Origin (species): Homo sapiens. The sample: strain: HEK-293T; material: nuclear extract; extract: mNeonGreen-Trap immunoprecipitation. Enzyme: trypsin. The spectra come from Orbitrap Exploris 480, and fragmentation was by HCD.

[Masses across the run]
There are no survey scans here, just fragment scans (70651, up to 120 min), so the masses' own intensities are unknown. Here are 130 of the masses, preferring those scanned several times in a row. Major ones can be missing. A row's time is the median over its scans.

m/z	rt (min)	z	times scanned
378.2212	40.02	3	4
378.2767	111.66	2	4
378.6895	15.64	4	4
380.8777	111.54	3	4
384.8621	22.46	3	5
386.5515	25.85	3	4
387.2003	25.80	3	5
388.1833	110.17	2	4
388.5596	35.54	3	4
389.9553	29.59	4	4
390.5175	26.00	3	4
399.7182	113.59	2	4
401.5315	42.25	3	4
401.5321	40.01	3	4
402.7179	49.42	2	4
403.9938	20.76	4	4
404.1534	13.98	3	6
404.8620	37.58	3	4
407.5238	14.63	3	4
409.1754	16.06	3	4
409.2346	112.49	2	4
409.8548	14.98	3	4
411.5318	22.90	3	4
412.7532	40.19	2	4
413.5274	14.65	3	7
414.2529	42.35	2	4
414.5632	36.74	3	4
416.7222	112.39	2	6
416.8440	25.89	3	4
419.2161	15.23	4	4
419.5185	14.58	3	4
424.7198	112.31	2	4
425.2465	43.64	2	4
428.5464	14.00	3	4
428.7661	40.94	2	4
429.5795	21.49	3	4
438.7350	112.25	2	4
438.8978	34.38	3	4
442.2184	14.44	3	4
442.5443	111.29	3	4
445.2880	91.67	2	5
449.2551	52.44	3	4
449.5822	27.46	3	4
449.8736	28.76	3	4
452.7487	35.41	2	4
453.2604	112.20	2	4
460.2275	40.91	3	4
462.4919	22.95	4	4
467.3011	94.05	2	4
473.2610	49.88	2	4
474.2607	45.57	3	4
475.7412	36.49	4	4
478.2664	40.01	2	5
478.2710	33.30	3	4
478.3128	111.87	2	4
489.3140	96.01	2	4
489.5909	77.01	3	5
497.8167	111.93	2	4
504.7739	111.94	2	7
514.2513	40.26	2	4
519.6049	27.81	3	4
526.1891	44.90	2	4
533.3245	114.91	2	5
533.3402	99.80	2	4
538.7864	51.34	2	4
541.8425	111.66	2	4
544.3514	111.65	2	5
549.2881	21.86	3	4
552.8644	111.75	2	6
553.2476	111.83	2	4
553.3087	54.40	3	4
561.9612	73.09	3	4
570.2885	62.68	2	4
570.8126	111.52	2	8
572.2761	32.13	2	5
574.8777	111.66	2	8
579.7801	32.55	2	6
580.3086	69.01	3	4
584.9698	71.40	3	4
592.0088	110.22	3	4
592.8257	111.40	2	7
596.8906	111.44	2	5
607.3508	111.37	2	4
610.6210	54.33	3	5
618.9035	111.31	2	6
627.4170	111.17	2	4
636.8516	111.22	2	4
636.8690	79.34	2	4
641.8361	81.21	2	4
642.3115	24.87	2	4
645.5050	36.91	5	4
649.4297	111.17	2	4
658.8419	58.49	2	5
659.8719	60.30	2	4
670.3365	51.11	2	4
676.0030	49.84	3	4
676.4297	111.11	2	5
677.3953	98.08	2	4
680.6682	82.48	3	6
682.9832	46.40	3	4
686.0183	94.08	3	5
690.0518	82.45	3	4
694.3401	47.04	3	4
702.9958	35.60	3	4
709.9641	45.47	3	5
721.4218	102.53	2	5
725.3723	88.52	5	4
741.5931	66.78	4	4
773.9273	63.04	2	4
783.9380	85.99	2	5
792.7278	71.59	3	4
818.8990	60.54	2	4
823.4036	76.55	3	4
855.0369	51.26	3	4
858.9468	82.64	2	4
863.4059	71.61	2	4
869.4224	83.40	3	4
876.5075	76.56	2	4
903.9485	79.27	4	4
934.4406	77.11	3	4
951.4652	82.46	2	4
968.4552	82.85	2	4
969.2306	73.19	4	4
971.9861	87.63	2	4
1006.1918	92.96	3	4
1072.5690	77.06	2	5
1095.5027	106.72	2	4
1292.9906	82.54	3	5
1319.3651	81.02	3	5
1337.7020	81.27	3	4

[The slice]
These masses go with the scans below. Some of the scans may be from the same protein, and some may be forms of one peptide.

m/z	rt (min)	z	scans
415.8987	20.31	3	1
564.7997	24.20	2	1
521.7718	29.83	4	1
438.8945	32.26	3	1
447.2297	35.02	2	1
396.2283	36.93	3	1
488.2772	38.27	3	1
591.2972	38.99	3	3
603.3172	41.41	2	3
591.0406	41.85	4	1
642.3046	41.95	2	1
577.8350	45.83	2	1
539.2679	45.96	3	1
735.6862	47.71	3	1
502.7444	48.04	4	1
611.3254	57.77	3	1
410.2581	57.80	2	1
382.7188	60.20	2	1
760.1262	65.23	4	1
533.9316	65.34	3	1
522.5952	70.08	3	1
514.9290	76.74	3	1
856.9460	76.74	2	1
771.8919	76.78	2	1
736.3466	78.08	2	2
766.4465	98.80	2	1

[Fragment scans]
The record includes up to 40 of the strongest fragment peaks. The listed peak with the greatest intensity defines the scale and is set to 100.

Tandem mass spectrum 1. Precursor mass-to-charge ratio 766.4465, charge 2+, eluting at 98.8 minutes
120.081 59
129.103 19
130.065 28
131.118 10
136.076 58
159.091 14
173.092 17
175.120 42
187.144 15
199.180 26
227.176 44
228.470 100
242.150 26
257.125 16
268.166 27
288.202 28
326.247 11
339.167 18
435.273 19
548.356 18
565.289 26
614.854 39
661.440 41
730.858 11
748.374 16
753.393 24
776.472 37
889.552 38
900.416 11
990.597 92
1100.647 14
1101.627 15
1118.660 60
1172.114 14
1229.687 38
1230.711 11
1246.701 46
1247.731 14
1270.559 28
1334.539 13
ID: ATIQQTLDILFLR
Assignment confidence: 0.99
Annotated peaks: 120.081 is immonium F | 173.092 is b2 | 175.120 is y1 | 199.180 is internal IL-CO | 227.176 is internal IL | 242.150 is internal IQ | 257.125 is internal QQ | 268.166 is b3-H2O | 288.202 is y2 | 435.273 is y3 | 548.356 is y4 | 614.854 is y10-H2O 2+ | 661.440 is y5 | 776.472 is y6 | 889.552 is y7 | 990.597 is y8 | 1100.647 is y9-H2O | 1101.627 is y9-NH3 | 1118.660 is y9 | 1229.687 is y10-NH3 | 1246.701 is y10

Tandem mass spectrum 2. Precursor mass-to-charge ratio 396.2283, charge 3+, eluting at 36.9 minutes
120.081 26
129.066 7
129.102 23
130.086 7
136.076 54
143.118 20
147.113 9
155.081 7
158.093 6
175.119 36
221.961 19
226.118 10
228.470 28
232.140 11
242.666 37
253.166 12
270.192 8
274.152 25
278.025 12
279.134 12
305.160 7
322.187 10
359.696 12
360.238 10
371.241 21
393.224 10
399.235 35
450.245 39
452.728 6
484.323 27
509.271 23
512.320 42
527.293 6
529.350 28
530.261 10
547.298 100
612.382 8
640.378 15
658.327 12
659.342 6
ID: IREIQPGAFR
Assignment confidence: 0.99
Annotated peaks: 120.081 is immonium F | 129.066 is internal GA | 155.081 is internal PG | 158.093 is y1-NH3 | 175.119 is y1 | 226.118 is internal QP | 253.166 is b2-NH3 | 270.192 is b2 | 274.152 is y5 2+ | 305.160 is y2-NH3 | 322.187 is y2 | 371.241 is a3 | 393.224 is y3 | 399.235 is b3 | 450.245 is y4 | 484.323 is a4 | 512.320 is b4 | 527.293 is internal REIQ | 547.298 is y5 | 612.382 is a5 | 640.378 is b5 | 658.327 is y6-NH3

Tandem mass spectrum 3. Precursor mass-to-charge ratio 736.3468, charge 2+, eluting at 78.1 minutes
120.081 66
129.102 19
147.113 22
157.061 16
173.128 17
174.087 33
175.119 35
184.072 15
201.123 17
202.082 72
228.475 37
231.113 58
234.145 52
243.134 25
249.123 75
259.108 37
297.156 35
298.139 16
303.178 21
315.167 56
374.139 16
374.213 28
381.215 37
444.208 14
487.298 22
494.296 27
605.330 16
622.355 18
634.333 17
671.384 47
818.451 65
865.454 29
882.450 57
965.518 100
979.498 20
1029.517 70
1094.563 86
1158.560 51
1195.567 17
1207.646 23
ID: EFDTNGWQLFSK
Assignment confidence: 0.99
Annotated peaks: 120.081 is immonium F | 129.102 is y1-H2O | 147.113 is y1 | 234.145 is y2 | 249.123 is a2 | 259.108 is b2-H2O | 374.139 is b3-H2O | 381.215 is y3 | 494.296 is y4 | 605.330 is y5-NH3 | 622.355 is y5 | 865.454 is y7 | 979.498 is y8 | 1195.567 is y10

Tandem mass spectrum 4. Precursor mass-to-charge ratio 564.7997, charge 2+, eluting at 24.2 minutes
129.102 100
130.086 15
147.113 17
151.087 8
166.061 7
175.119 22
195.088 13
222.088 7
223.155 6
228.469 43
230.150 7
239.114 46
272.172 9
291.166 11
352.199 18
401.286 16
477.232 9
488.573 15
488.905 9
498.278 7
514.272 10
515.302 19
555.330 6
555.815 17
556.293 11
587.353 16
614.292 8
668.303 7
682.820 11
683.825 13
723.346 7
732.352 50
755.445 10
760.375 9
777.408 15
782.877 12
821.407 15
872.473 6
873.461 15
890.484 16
ID: THLFDSRPR
Assignment confidence: 0.99
Annotated peaks: 175.119 is y1 | 239.114 is b2 | 272.172 is y2 | 352.199 is b3 | 498.278 is y4-NH3 | 514.272 is y8 2+ | 515.302 is y4 | 614.292 is b5 | 760.375 is y6-NH3 | 777.408 is y6 | 872.473 is y7-H2O | 873.461 is y7-NH3 | 890.484 is y7

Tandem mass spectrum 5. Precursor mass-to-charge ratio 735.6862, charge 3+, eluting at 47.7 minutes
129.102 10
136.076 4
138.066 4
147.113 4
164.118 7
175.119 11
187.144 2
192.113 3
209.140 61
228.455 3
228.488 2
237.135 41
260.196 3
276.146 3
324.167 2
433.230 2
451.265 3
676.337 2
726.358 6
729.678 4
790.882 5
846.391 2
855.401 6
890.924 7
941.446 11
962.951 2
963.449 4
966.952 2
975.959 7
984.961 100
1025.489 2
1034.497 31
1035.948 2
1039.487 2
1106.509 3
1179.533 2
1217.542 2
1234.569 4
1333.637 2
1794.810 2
ID: HVSTAEETVQEEEREIYR
Assignment confidence: 0.99
Annotated peaks: 136.076 is immonium Y | 175.119 is y1 | 209.140 is a2 | 237.135 is b2 | 324.167 is b3 | 433.230 is y6 2+ | 451.265 is y3 | 726.358 is y11 2+ | 729.678 is prec-H2O 3+ | 790.882 is y12 2+ | 846.391 is y13-H2O 2+ | 890.924 is y14 2+ | 941.446 is y15 2+ | 975.959 is y16-H2O 2+ | 984.961 is y16 2+ | 1025.489 is y17-H2O 2+ | 1034.497 is y17 2+ | 1106.509 is y8-NH3 | 1234.569 is y9-NH3 | 1333.637 is y10-NH3

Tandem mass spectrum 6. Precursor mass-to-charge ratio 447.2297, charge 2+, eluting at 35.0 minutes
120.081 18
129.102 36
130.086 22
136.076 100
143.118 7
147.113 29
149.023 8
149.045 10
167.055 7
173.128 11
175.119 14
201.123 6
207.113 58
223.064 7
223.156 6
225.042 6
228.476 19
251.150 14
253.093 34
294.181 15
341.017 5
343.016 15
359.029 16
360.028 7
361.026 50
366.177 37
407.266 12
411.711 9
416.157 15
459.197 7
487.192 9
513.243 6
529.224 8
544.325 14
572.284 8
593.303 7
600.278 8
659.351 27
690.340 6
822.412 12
ID: AYDHLFK
Assignment confidence: 0.99
Annotated peaks: 120.081 is immonium F | 129.102 is y1-H2O | 130.086 is y1-NH3 | 136.076 is immonium Y | 147.113 is y1 | 207.113 is a2 | 223.156 is internal HL-CO | 251.150 is internal HL | 253.093 is internal DH | 294.181 is y2 | 366.177 is internal DHL | 407.266 is y3 | 411.711 is y6 2+ | 416.157 is internal YDH | 459.197 is a4 | 487.192 is b4 | 513.243 is internal DHLF | 544.325 is y4 | 572.284 is a5 | 600.278 is b5 | 659.351 is y5 | 822.412 is y6

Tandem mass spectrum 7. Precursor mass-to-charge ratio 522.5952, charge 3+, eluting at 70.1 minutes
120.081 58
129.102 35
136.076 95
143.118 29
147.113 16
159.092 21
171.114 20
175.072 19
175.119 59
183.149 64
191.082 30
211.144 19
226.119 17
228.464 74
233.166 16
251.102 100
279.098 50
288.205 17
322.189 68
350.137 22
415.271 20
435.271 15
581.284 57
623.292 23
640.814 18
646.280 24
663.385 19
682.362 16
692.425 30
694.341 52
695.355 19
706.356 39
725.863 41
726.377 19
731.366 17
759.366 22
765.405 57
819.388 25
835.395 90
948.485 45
ID: DSADRTIIAWDFR
Assignment confidence: 0.99
Annotated peaks: 120.081 is immonium F | 159.092 is immonium W | 175.072 is a2 | 175.119 is y1 | 322.189 is y2 | 623.292 is y4 | 646.280 is b6 | 682.362 is y11 2+ | 694.341 is y5 | 731.366 is a7 | 759.366 is b7

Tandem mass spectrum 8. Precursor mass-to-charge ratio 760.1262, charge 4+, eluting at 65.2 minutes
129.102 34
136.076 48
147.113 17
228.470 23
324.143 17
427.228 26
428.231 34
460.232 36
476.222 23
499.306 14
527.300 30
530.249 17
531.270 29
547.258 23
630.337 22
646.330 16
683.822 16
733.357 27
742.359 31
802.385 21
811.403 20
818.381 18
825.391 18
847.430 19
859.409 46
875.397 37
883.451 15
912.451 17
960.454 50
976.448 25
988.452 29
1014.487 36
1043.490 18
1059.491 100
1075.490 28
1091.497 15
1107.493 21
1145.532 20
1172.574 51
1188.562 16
ID: FLKGQDEDQVHSVPIAQMGNYQEYLK
Assignment confidence: 0.60
Annotated peaks: 129.102 is y1-H2O | 136.076 is immonium Y | 147.113 is y1 | 683.822 is b12-H2O 2+ | 733.357 is b13-H2O 2+ | 742.359 is b13 2+ | 847.430 is b15 2+ | 1014.487 is y8 | 1145.532 is y9

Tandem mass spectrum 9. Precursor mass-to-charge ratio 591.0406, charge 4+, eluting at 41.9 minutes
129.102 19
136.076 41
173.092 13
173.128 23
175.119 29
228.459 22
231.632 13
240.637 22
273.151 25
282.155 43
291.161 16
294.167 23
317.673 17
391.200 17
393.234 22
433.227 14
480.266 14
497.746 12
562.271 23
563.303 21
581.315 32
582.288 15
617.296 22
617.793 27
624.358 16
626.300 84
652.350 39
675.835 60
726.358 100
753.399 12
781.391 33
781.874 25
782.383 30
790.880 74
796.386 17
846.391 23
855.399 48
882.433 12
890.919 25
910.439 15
Compared with scan 5, the neutral mass is about 156.10 Da heavier. Recurring here: that scan's y1, y6 2+, y11 2+, y12 2+ and y14 2+. Moved by the same mass: that scan's b2 to 393.234 (b3 here), b3 to 480.266 (b4 here).
ID: RHVSTAEETVQEEEREIYR
Assignment confidence: 0.99
Annotated peaks: 136.076 is immonium Y | 173.092 is internal TA | 175.119 is y1 | 231.632 is b4-H2O 2+ | 240.637 is b4 2+ | 282.155 is b5-H2O 2+ | 291.161 is b5 2+ | 294.167 is b2 | 317.673 is b6-H2O 2+ | 391.200 is b7 2+ | 393.234 is b3 | 433.227 is y6 2+ | 480.266 is b4 | 497.746 is y7 2+ | 562.271 is y8 2+ | 563.303 is b5-H2O | 581.315 is b5 | 617.296 is y9-H2O 2+ | 617.793 is y9-NH3 2+ | 624.358 is a6 | 626.300 is y9 2+ | 652.350 is b6 | 675.835 is y10 2+ | 726.358 is y11 2+ | 753.399 is a7 | 781.391 is b7 | 781.874 is y12-H2O 2+ | 782.383 is y12-H2O 2+ 13C | 790.880 is y12 2+ | 846.391 is y13-H2O 2+ | 855.399 is y13 2+ | 890.919 is y14 2+ | 910.439 is b8

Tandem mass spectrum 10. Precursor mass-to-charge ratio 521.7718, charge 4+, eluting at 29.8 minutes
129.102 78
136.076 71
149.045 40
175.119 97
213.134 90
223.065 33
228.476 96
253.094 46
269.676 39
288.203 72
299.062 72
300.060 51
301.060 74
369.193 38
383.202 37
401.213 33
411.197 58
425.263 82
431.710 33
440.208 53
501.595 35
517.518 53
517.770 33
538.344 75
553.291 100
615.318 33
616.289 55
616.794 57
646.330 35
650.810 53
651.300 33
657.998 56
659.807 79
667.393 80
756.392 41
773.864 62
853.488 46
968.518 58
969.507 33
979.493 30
ID: LQEREHSVHDSVELHLR
Assignment confidence: 0.99
Annotated peaks: 175.119 is y1 | 213.134 is y3 2+ | 253.094 is internal HD | 269.676 is y4 2+ | 288.203 is y2 | 369.193 is y9 3+ | 411.197 is b10 3+ | 425.263 is y3 | 431.710 is b7-H2O 2+ | 440.208 is b11 3+ | 517.518 is prec-NH3 4+ | 517.770 is prec-NH3 4+ 13C | 538.344 is y4 | 553.291 is y9 2+ | 616.289 is b10 2+ | 616.794 is b10 2+ 13C | 650.810 is b11-H2O 2+ | 651.300 is b11-NH3 2+ | 659.807 is b11 2+ | 667.393 is y5 | 773.864 is b13 2+ | 853.488 is y7 | 968.518 is y8 | 979.493 is b8

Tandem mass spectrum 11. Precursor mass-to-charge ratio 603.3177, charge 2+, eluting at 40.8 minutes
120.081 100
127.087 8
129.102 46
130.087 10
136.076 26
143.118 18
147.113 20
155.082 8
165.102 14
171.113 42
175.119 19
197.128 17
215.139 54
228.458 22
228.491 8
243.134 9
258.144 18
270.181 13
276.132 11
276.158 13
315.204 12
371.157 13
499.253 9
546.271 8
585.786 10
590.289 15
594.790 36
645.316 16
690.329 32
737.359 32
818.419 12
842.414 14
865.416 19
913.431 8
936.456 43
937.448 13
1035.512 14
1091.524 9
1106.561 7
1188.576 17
ID: VAVAQFSQEAR
Assignment confidence: 0.99
Annotated peaks: 120.081 is immonium F | 143.118 is a2 | 171.113 is b2 | 175.119 is y1 | 270.181 is b3 | 590.289 is y5 | 737.359 is y6 | 865.416 is y7 | 936.456 is y8 | 1035.512 is y9 | 1106.561 is y10

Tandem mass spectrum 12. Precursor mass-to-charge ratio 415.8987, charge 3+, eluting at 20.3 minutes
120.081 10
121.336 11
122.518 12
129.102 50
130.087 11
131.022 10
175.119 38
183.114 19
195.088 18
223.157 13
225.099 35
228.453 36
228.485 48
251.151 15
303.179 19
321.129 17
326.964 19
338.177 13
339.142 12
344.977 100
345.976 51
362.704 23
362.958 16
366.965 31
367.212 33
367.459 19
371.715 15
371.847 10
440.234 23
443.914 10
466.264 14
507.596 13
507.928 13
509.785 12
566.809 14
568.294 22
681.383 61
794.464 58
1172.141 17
ID: LNSHLIQHQR
Assignment confidence: 0.99
Annotated peaks: 175.119 is y1 | 303.179 is y2 | 321.129 is internal NSH-H2O | 339.142 is internal NSH | 440.234 is y3 | 466.264 is y7 2+ | 509.785 is y8 2+ | 566.809 is y9 2+ | 568.294 is y4 | 681.383 is y5 | 794.464 is y6

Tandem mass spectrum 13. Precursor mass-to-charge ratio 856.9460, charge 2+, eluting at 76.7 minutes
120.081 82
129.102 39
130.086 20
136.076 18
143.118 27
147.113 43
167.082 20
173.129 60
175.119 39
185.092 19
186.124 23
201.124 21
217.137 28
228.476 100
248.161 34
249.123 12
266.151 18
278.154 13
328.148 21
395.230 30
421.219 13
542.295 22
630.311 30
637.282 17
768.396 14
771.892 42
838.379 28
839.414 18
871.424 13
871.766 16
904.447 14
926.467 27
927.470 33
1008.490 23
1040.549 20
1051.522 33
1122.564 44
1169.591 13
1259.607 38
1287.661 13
ID: GLPSVHAFNTFFFTK
Assignment confidence: 0.99
Annotated peaks: 120.081 is immonium F | 129.102 is y1-H2O | 130.086 is y1-NH3 | 143.118 is a2 | 147.113 is y1 | 167.082 is internal PS-H2O | 185.092 is internal PS | 248.161 is y2 | 249.123 is internal TF | 395.230 is y3 | 421.219 is internal PSVH | 542.295 is y4 | 630.311 is y10 2+ | 771.892 is y13 2+ | 904.447 is y7 | 1051.522 is y8 | 1122.564 is y9 | 1259.607 is y10

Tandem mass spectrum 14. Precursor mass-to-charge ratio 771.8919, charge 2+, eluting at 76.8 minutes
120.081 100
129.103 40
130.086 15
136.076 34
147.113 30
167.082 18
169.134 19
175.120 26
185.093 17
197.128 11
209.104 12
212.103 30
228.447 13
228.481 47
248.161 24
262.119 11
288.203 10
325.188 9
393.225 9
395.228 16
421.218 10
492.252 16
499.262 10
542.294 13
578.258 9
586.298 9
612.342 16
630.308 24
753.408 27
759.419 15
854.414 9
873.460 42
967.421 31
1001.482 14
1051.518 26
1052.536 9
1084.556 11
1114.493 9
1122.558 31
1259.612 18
Against scan 13, the neutral mass is about 170.11 Da lighter. Shared peaks include scan 13's y1, y2, y3, y4, y8, y9, y10 and y10 2+.
ID: PSVHAFNTFFFTK
Assignment confidence: 0.99
Annotated peaks: 120.081 is immonium F | 129.103 is y1-H2O | 130.086 is y1-NH3 | 147.113 is y1 | 167.082 is b2-H2O | 185.093 is b2 | 209.104 is internal HA | 248.161 is y2 | 262.119 is internal FN | 393.225 is a4 | 395.228 is y3 | 421.218 is b4 | 492.252 is b5 | 542.294 is y4 | 630.308 is y10 2+ | 854.414 is b8 | 1001.482 is b9 | 1051.518 is y8 | 1122.558 is y9 | 1259.612 is y10

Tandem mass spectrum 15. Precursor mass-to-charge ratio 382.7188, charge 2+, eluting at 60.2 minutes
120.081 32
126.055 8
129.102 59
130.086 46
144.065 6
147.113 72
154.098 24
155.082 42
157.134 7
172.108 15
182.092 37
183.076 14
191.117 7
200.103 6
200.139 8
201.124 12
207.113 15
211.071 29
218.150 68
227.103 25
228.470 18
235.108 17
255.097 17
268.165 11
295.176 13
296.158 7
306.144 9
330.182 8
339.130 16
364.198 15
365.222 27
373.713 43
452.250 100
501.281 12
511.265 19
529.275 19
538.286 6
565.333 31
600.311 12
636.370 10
ID: QAISFAK
Assignment confidence: 0.99
Annotated peaks: 120.081 is immonium F | 129.102 is y1-H2O | 130.086 is y1-NH3 | 147.113 is y1 | 172.108 is a2 | 182.092 is b2-H2O | 183.076 is b2-NH3 | 200.103 is b2 | 200.139 is y2-H2O | 201.124 is y2-NH3 | 207.113 is internal SF-CO | 218.150 is y2 | 235.108 is internal SF | 295.176 is b3-H2O | 296.158 is b3-NH3 | 306.144 is internal SFA | 365.222 is y3 | 373.713 is prec-H2O 2+ | 452.250 is y4 | 529.275 is b5-H2O | 565.333 is y5 | 600.311 is b6-H2O | 636.370 is y6

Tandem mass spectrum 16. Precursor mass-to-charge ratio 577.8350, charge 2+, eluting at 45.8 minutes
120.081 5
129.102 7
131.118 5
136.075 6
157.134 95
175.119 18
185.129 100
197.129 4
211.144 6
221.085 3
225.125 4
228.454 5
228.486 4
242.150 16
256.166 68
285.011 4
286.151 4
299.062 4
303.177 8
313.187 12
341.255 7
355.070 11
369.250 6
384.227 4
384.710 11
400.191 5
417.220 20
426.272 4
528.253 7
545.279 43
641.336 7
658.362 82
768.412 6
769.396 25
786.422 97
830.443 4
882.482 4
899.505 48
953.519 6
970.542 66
ID: ALALQLQNQR
Assignment confidence: 0.99
Annotated peaks: 157.134 is a2 | 175.119 is y1 | 185.129 is b2 | 242.150 is internal LQ | 256.166 is b3 | 286.151 is y2-NH3 | 303.177 is y2 | 313.187 is internal ALQ | 341.255 is a4 | 369.250 is b4 | 400.191 is y3-NH3 | 417.220 is y3 | 426.272 is internal LALQ | 528.253 is y4-NH3 | 545.279 is y4 | 641.336 is y5-NH3 | 658.362 is y5 | 769.396 is y6-NH3 | 786.422 is y6 | 882.482 is y7-NH3 | 899.505 is y7 | 953.519 is y8-NH3 | 970.542 is y8

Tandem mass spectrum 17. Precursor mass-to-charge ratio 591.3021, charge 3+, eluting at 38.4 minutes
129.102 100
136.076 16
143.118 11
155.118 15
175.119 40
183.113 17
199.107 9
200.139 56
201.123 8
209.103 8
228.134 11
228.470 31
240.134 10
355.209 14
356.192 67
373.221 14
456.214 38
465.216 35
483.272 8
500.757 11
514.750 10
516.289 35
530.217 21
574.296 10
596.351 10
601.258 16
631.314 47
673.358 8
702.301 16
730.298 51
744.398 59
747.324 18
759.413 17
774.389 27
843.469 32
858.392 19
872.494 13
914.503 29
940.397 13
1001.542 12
ID: REEDAEKAVIDLNNR
Assignment confidence: 0.99
Annotated peaks: 175.119 is y1 | 200.139 is internal KA | 228.134 is internal LN | 456.214 is b8-H2O 2+ | 465.216 is b8 2+ | 514.750 is b9 2+ | 516.289 is y4 | 530.217 is b4 | 601.258 is b5 | 631.314 is y5 | 702.301 is a6 | 730.298 is b6 | 744.398 is y6 | 843.469 is y7 | 858.392 is b7 | 914.503 is y8

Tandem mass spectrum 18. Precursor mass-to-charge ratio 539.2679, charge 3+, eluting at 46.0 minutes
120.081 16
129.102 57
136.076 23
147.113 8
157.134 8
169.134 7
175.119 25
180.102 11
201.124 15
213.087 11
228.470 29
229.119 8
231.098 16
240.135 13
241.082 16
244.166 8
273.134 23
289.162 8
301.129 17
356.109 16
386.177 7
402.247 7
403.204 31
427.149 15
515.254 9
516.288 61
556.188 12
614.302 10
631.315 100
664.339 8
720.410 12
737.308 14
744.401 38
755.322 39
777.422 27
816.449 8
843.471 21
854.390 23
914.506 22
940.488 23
Relative to scan 17, this peptide measures about 156.10 Da lighter. The peaks in common include that scan's y1, y4, y5, y6, y7 and y8.
ID: EEDAEKAVIDLNNR
Assignment confidence: 0.99
Annotated peaks: 175.119 is y1 | 201.124 is internal ID-CO | 229.119 is internal ID | 231.098 is a2 | 241.082 is b2-H2O | 289.162 is y2 | 356.109 is b3-H2O | 386.177 is y3-NH3 | 403.204 is y3 | 427.149 is b4-H2O | 516.288 is y4 | 556.188 is b5-H2O | 631.315 is y5 | 744.401 is y6 | 755.322 is b7-H2O | 843.471 is y7 | 854.390 is b8-H2O | 914.506 is y8

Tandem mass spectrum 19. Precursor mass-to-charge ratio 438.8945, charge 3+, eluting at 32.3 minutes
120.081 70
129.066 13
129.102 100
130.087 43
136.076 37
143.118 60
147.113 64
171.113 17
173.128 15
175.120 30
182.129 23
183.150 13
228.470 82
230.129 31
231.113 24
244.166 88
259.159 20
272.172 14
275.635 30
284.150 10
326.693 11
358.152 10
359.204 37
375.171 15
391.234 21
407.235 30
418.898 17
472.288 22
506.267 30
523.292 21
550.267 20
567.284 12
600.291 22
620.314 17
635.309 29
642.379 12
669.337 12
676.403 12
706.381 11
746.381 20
ID: KVHDSLEDFPK
Assignment confidence: 0.99
Annotated peaks: 120.081 is immonium F | 129.102 is y1-H2O | 130.087 is y1-NH3 | 147.113 is y1 | 244.166 is y2 | 275.635 is b5-NH3 2+ | 284.150 is b5 2+ | 391.234 is y3 | 506.267 is y4 | 550.267 is b5-NH3 | 567.284 is b5 | 635.309 is y5

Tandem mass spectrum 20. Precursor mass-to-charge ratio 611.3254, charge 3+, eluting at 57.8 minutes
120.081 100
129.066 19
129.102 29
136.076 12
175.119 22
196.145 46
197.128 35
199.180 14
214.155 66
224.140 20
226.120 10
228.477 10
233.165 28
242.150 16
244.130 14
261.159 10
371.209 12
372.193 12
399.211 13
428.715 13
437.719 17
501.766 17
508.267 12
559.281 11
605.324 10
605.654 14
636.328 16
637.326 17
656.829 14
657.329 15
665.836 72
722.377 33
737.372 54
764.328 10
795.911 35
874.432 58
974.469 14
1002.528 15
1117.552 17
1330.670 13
ID: QIFLGGVDKHTQFWR
Assignment confidence: 0.99
Annotated peaks: 120.081 is immonium F | 175.119 is y1 | 214.155 is a2 | 224.140 is b2-H2O | 233.165 is internal IF-CO | 242.150 is b2 | 244.130 is internal DK | 261.159 is internal IF | 371.209 is b3-H2O | 372.193 is b3-NH3 | 428.715 is y6-H2O 2+ | 437.719 is y6 2+ | 501.766 is y7 2+ | 508.267 is y3 | 559.281 is y8 2+ | 605.324 is prec-H2O 3+ | 605.654 is prec-NH3 3+ | 636.328 is y4 | 637.326 is y10 2+ | 656.829 is y11-H2O 2+ | 657.329 is y11-NH3 2+ | 665.836 is y11 2+ | 722.377 is y12 2+ | 737.372 is y5 | 795.911 is y13 2+ | 874.432 is y6 | 1002.528 is y7 | 1117.552 is y8 | 1330.670 is y11

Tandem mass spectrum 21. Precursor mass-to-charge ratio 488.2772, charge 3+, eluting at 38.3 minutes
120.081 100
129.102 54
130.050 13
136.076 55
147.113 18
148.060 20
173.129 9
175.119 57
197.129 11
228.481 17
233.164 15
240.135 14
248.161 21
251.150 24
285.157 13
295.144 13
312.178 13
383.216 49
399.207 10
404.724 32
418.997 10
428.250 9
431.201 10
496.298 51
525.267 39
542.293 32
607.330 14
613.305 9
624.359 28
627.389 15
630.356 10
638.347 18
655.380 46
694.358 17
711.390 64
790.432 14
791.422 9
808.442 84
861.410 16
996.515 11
ID: KEGLNLPSQLAHR
Assignment confidence: 0.99
Annotated peaks: 175.119 is y1 | 240.135 is b2-H2O | 285.157 is internal GLN | 312.178 is y2 | 383.216 is y3 | 404.724 is y7 2+ | 428.250 is b4 | 496.298 is y4 | 525.267 is b5-NH3 | 542.293 is b5 | 607.330 is y5-NH3 | 624.359 is y5 | 638.347 is b6-NH3 | 655.380 is b6 | 694.358 is y6-NH3 | 711.390 is y6 | 790.432 is y7-H2O | 791.422 is y7-NH3 | 808.442 is y7

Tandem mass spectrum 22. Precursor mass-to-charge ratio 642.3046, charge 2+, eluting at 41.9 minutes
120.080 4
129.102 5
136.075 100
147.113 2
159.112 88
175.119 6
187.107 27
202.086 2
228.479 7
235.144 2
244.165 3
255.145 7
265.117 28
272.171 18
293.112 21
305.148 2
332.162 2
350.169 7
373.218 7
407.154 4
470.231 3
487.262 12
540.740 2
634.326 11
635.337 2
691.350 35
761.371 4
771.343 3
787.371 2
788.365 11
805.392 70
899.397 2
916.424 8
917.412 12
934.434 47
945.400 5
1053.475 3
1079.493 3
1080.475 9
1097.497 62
ID: SVYENGFNTPR
Assignment confidence: 0.99
Annotated peaks: 120.080 is immonium F | 136.075 is immonium Y | 159.112 is a2 | 175.119 is y1 | 187.107 is b2 | 255.145 is y2-NH3 | 265.117 is internal YE-CO | 272.171 is y2 | 293.112 is internal YE | 332.162 is b3-H2O | 350.169 is b3 | 373.218 is y3 | 407.154 is internal YEN | 470.231 is y4-NH3 | 487.262 is y4 | 540.740 is y9-NH3 2+ | 634.326 is y5 | 691.350 is y6 | 788.365 is y7-NH3 | 805.392 is y7 | 916.424 is y8-H2O | 917.412 is y8-NH3 | 934.434 is y8 | 1079.493 is y9-H2O | 1080.475 is y9-NH3 | 1097.497 is y9

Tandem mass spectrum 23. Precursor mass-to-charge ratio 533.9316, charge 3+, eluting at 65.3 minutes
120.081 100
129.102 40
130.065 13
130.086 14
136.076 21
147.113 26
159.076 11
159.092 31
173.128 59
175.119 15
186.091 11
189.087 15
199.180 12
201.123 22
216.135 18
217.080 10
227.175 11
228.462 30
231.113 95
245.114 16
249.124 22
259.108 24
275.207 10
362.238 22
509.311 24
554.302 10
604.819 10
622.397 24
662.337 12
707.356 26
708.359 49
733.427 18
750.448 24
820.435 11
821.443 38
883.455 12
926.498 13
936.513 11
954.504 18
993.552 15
Relative to scan 3, the neutral mass is about 128.09 Da heavier. The peaks in common include scan 3's y1. Shifted by that mass: scan 3's y2 to 362.238 (y3 here), y3 to 509.311 (y4 here), y4 to 622.397 (y5 here), y5 to 750.448 (y6 here), y7 to 993.552 (y8 here).
ID: EFDTNGWQLFSKK
Assignment confidence: 0.99
Annotated peaks: 120.081 is immonium F | 129.102 is y1-H2O | 130.086 is y1-NH3 | 147.113 is y1 | 159.092 is immonium W | 189.087 is internal DT-CO | 216.135 is internal SK | 217.080 is internal DT | 249.124 is a2 | 259.108 is b2-H2O | 275.207 is y2 | 362.238 is y3 | 509.311 is y4 | 554.302 is y9 2+ | 604.819 is y10 2+ | 622.397 is y5 | 662.337 is y11 2+ | 733.427 is y6-NH3 | 750.448 is y6 | 936.513 is y7 | 993.552 is y8

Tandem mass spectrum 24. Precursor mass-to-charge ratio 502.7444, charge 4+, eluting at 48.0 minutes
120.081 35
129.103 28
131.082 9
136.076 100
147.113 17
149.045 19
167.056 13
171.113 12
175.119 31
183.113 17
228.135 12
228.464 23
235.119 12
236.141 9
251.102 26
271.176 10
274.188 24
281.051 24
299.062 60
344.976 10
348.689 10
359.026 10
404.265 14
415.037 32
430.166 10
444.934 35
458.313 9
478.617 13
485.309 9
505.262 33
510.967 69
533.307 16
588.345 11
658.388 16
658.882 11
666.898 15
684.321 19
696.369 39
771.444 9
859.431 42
ID: LNPHWDGDTIYYETRK
Assignment confidence: 0.90
Annotated peaks: 129.103 is y1-H2O | 136.076 is immonium Y | 147.113 is y1 | 228.135 is b2 | 348.689 is y5 2+ | 404.265 is y3 | 533.307 is y4 | 696.369 is y5 | 859.431 is y6

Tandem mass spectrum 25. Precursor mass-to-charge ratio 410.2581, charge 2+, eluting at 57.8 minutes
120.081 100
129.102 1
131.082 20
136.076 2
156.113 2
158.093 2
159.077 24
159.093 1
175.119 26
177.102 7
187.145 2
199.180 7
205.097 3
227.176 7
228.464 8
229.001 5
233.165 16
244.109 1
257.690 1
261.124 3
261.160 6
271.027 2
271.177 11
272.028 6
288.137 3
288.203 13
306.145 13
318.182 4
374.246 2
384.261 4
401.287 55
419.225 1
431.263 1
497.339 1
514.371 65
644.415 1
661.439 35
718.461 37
ID: unknown

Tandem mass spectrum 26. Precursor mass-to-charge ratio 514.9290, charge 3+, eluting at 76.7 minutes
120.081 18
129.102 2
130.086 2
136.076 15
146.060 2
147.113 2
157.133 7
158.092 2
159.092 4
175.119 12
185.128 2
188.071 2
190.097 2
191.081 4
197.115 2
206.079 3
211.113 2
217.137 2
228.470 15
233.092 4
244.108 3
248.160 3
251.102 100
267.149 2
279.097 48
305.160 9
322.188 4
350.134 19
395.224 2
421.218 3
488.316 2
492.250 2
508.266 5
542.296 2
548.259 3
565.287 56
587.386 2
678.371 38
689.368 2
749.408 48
The same neutral mass as scan 14, at another charge and at about the same time. Recurring here: scan 14's b4, b5, y1, y2, y3 and y4.
ID: PSVHAFNTFFFTK
Assignment confidence: 0.90
Annotated peaks: 120.081 is immonium F | 129.102 is y1-H2O | 130.086 is y1-NH3 | 147.113 is y1 | 211.113 is b4 2+ | 248.160 is y2 | 395.224 is y3 | 421.218 is b4 | 492.250 is b5 | 542.296 is y4 | 689.368 is y5

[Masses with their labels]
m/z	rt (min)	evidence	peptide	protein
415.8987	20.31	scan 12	LNSHLIQHQR	ZNF655
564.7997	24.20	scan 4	THLFDSRPR	PXDN
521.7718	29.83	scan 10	LQEREHSVHDSVELHLR	SENP1
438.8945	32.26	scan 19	KVHDSLEDFPK	GATA3
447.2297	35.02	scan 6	AYDHLFK	RAB13
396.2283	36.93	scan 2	IREIQPGAFR	PXDN
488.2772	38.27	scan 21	KEGLNLPSQLAHR	RFC3
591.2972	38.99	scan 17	REEDAEKAVIDLNNR	U2AF1
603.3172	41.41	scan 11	VAVAQFSQEAR	SALL1
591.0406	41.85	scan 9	RHVSTAEETVQEEEREIYR	SENP1
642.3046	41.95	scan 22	SVYENGFNTPR	PXDN
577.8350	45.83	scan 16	ALALQLQNQR	SENP1
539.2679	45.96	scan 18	EEDAEKAVIDLNNR	U2AF1
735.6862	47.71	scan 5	HVSTAEETVQEEEREIYR	SENP1
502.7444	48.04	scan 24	LNPHWDGDTIYYETRK	PXDN
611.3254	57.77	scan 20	QIFLGGVDKHTQFWR	SLC25A6
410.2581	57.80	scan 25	unlabelled	-
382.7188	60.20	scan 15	QAISFAK	SLC25A6
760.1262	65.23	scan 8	FLKGQDEDQVHSVPIAQMGNYQEYLK (uncertain)	INTS6, if the peptide is right
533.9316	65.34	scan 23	EFDTNGWQLFSKK	SENP1
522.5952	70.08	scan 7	DSADRTIIAWDFR	WDR25
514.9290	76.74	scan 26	PSVHAFNTFFFTK	SENP1
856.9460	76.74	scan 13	GLPSVHAFNTFFFTK	SENP1
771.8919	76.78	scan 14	PSVHAFNTFFFTK	SENP1
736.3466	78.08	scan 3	EFDTNGWQLFSK	SENP1
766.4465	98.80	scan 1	ATIQQTLDILFLR	WDR25

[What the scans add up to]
- Scans 1 and 7: 2 peptides of WD repeat-containing protein 25 (WDR25, Q64LD2). These scans cover residues 374-386 and 401-413 of its 544 residues.
- Scans 2, 4, 22 and 24: 4 peptides of Peroxidasin homolog (PXDN, Q92626). These scans cover residues 74-83, 644-652, 769-779 and 1005-1020 of its 1479 residues.
- Scans 3, 5, 9, 10, 13, 14, 16, 23 and 26: 8 peptides of Sentrin-specific protease 1 (SENP1, Q9P0U3). These scans cover residues 177-195, 365-391, 486-500 and 578-590 of its 644 residues.
- Scans 15 and 20: 2 peptides of ADP/ATP translocase 3 (SLC25A6, P12236). These scans cover residues 4-10 and 97-111 of its 298 residues.
- Scans 17 and 18: 2 peptides of Splicing factor U2AF 35 kDa subunit (U2AF1, Q01081). These scans cover residues 119-133 of its 240 residues.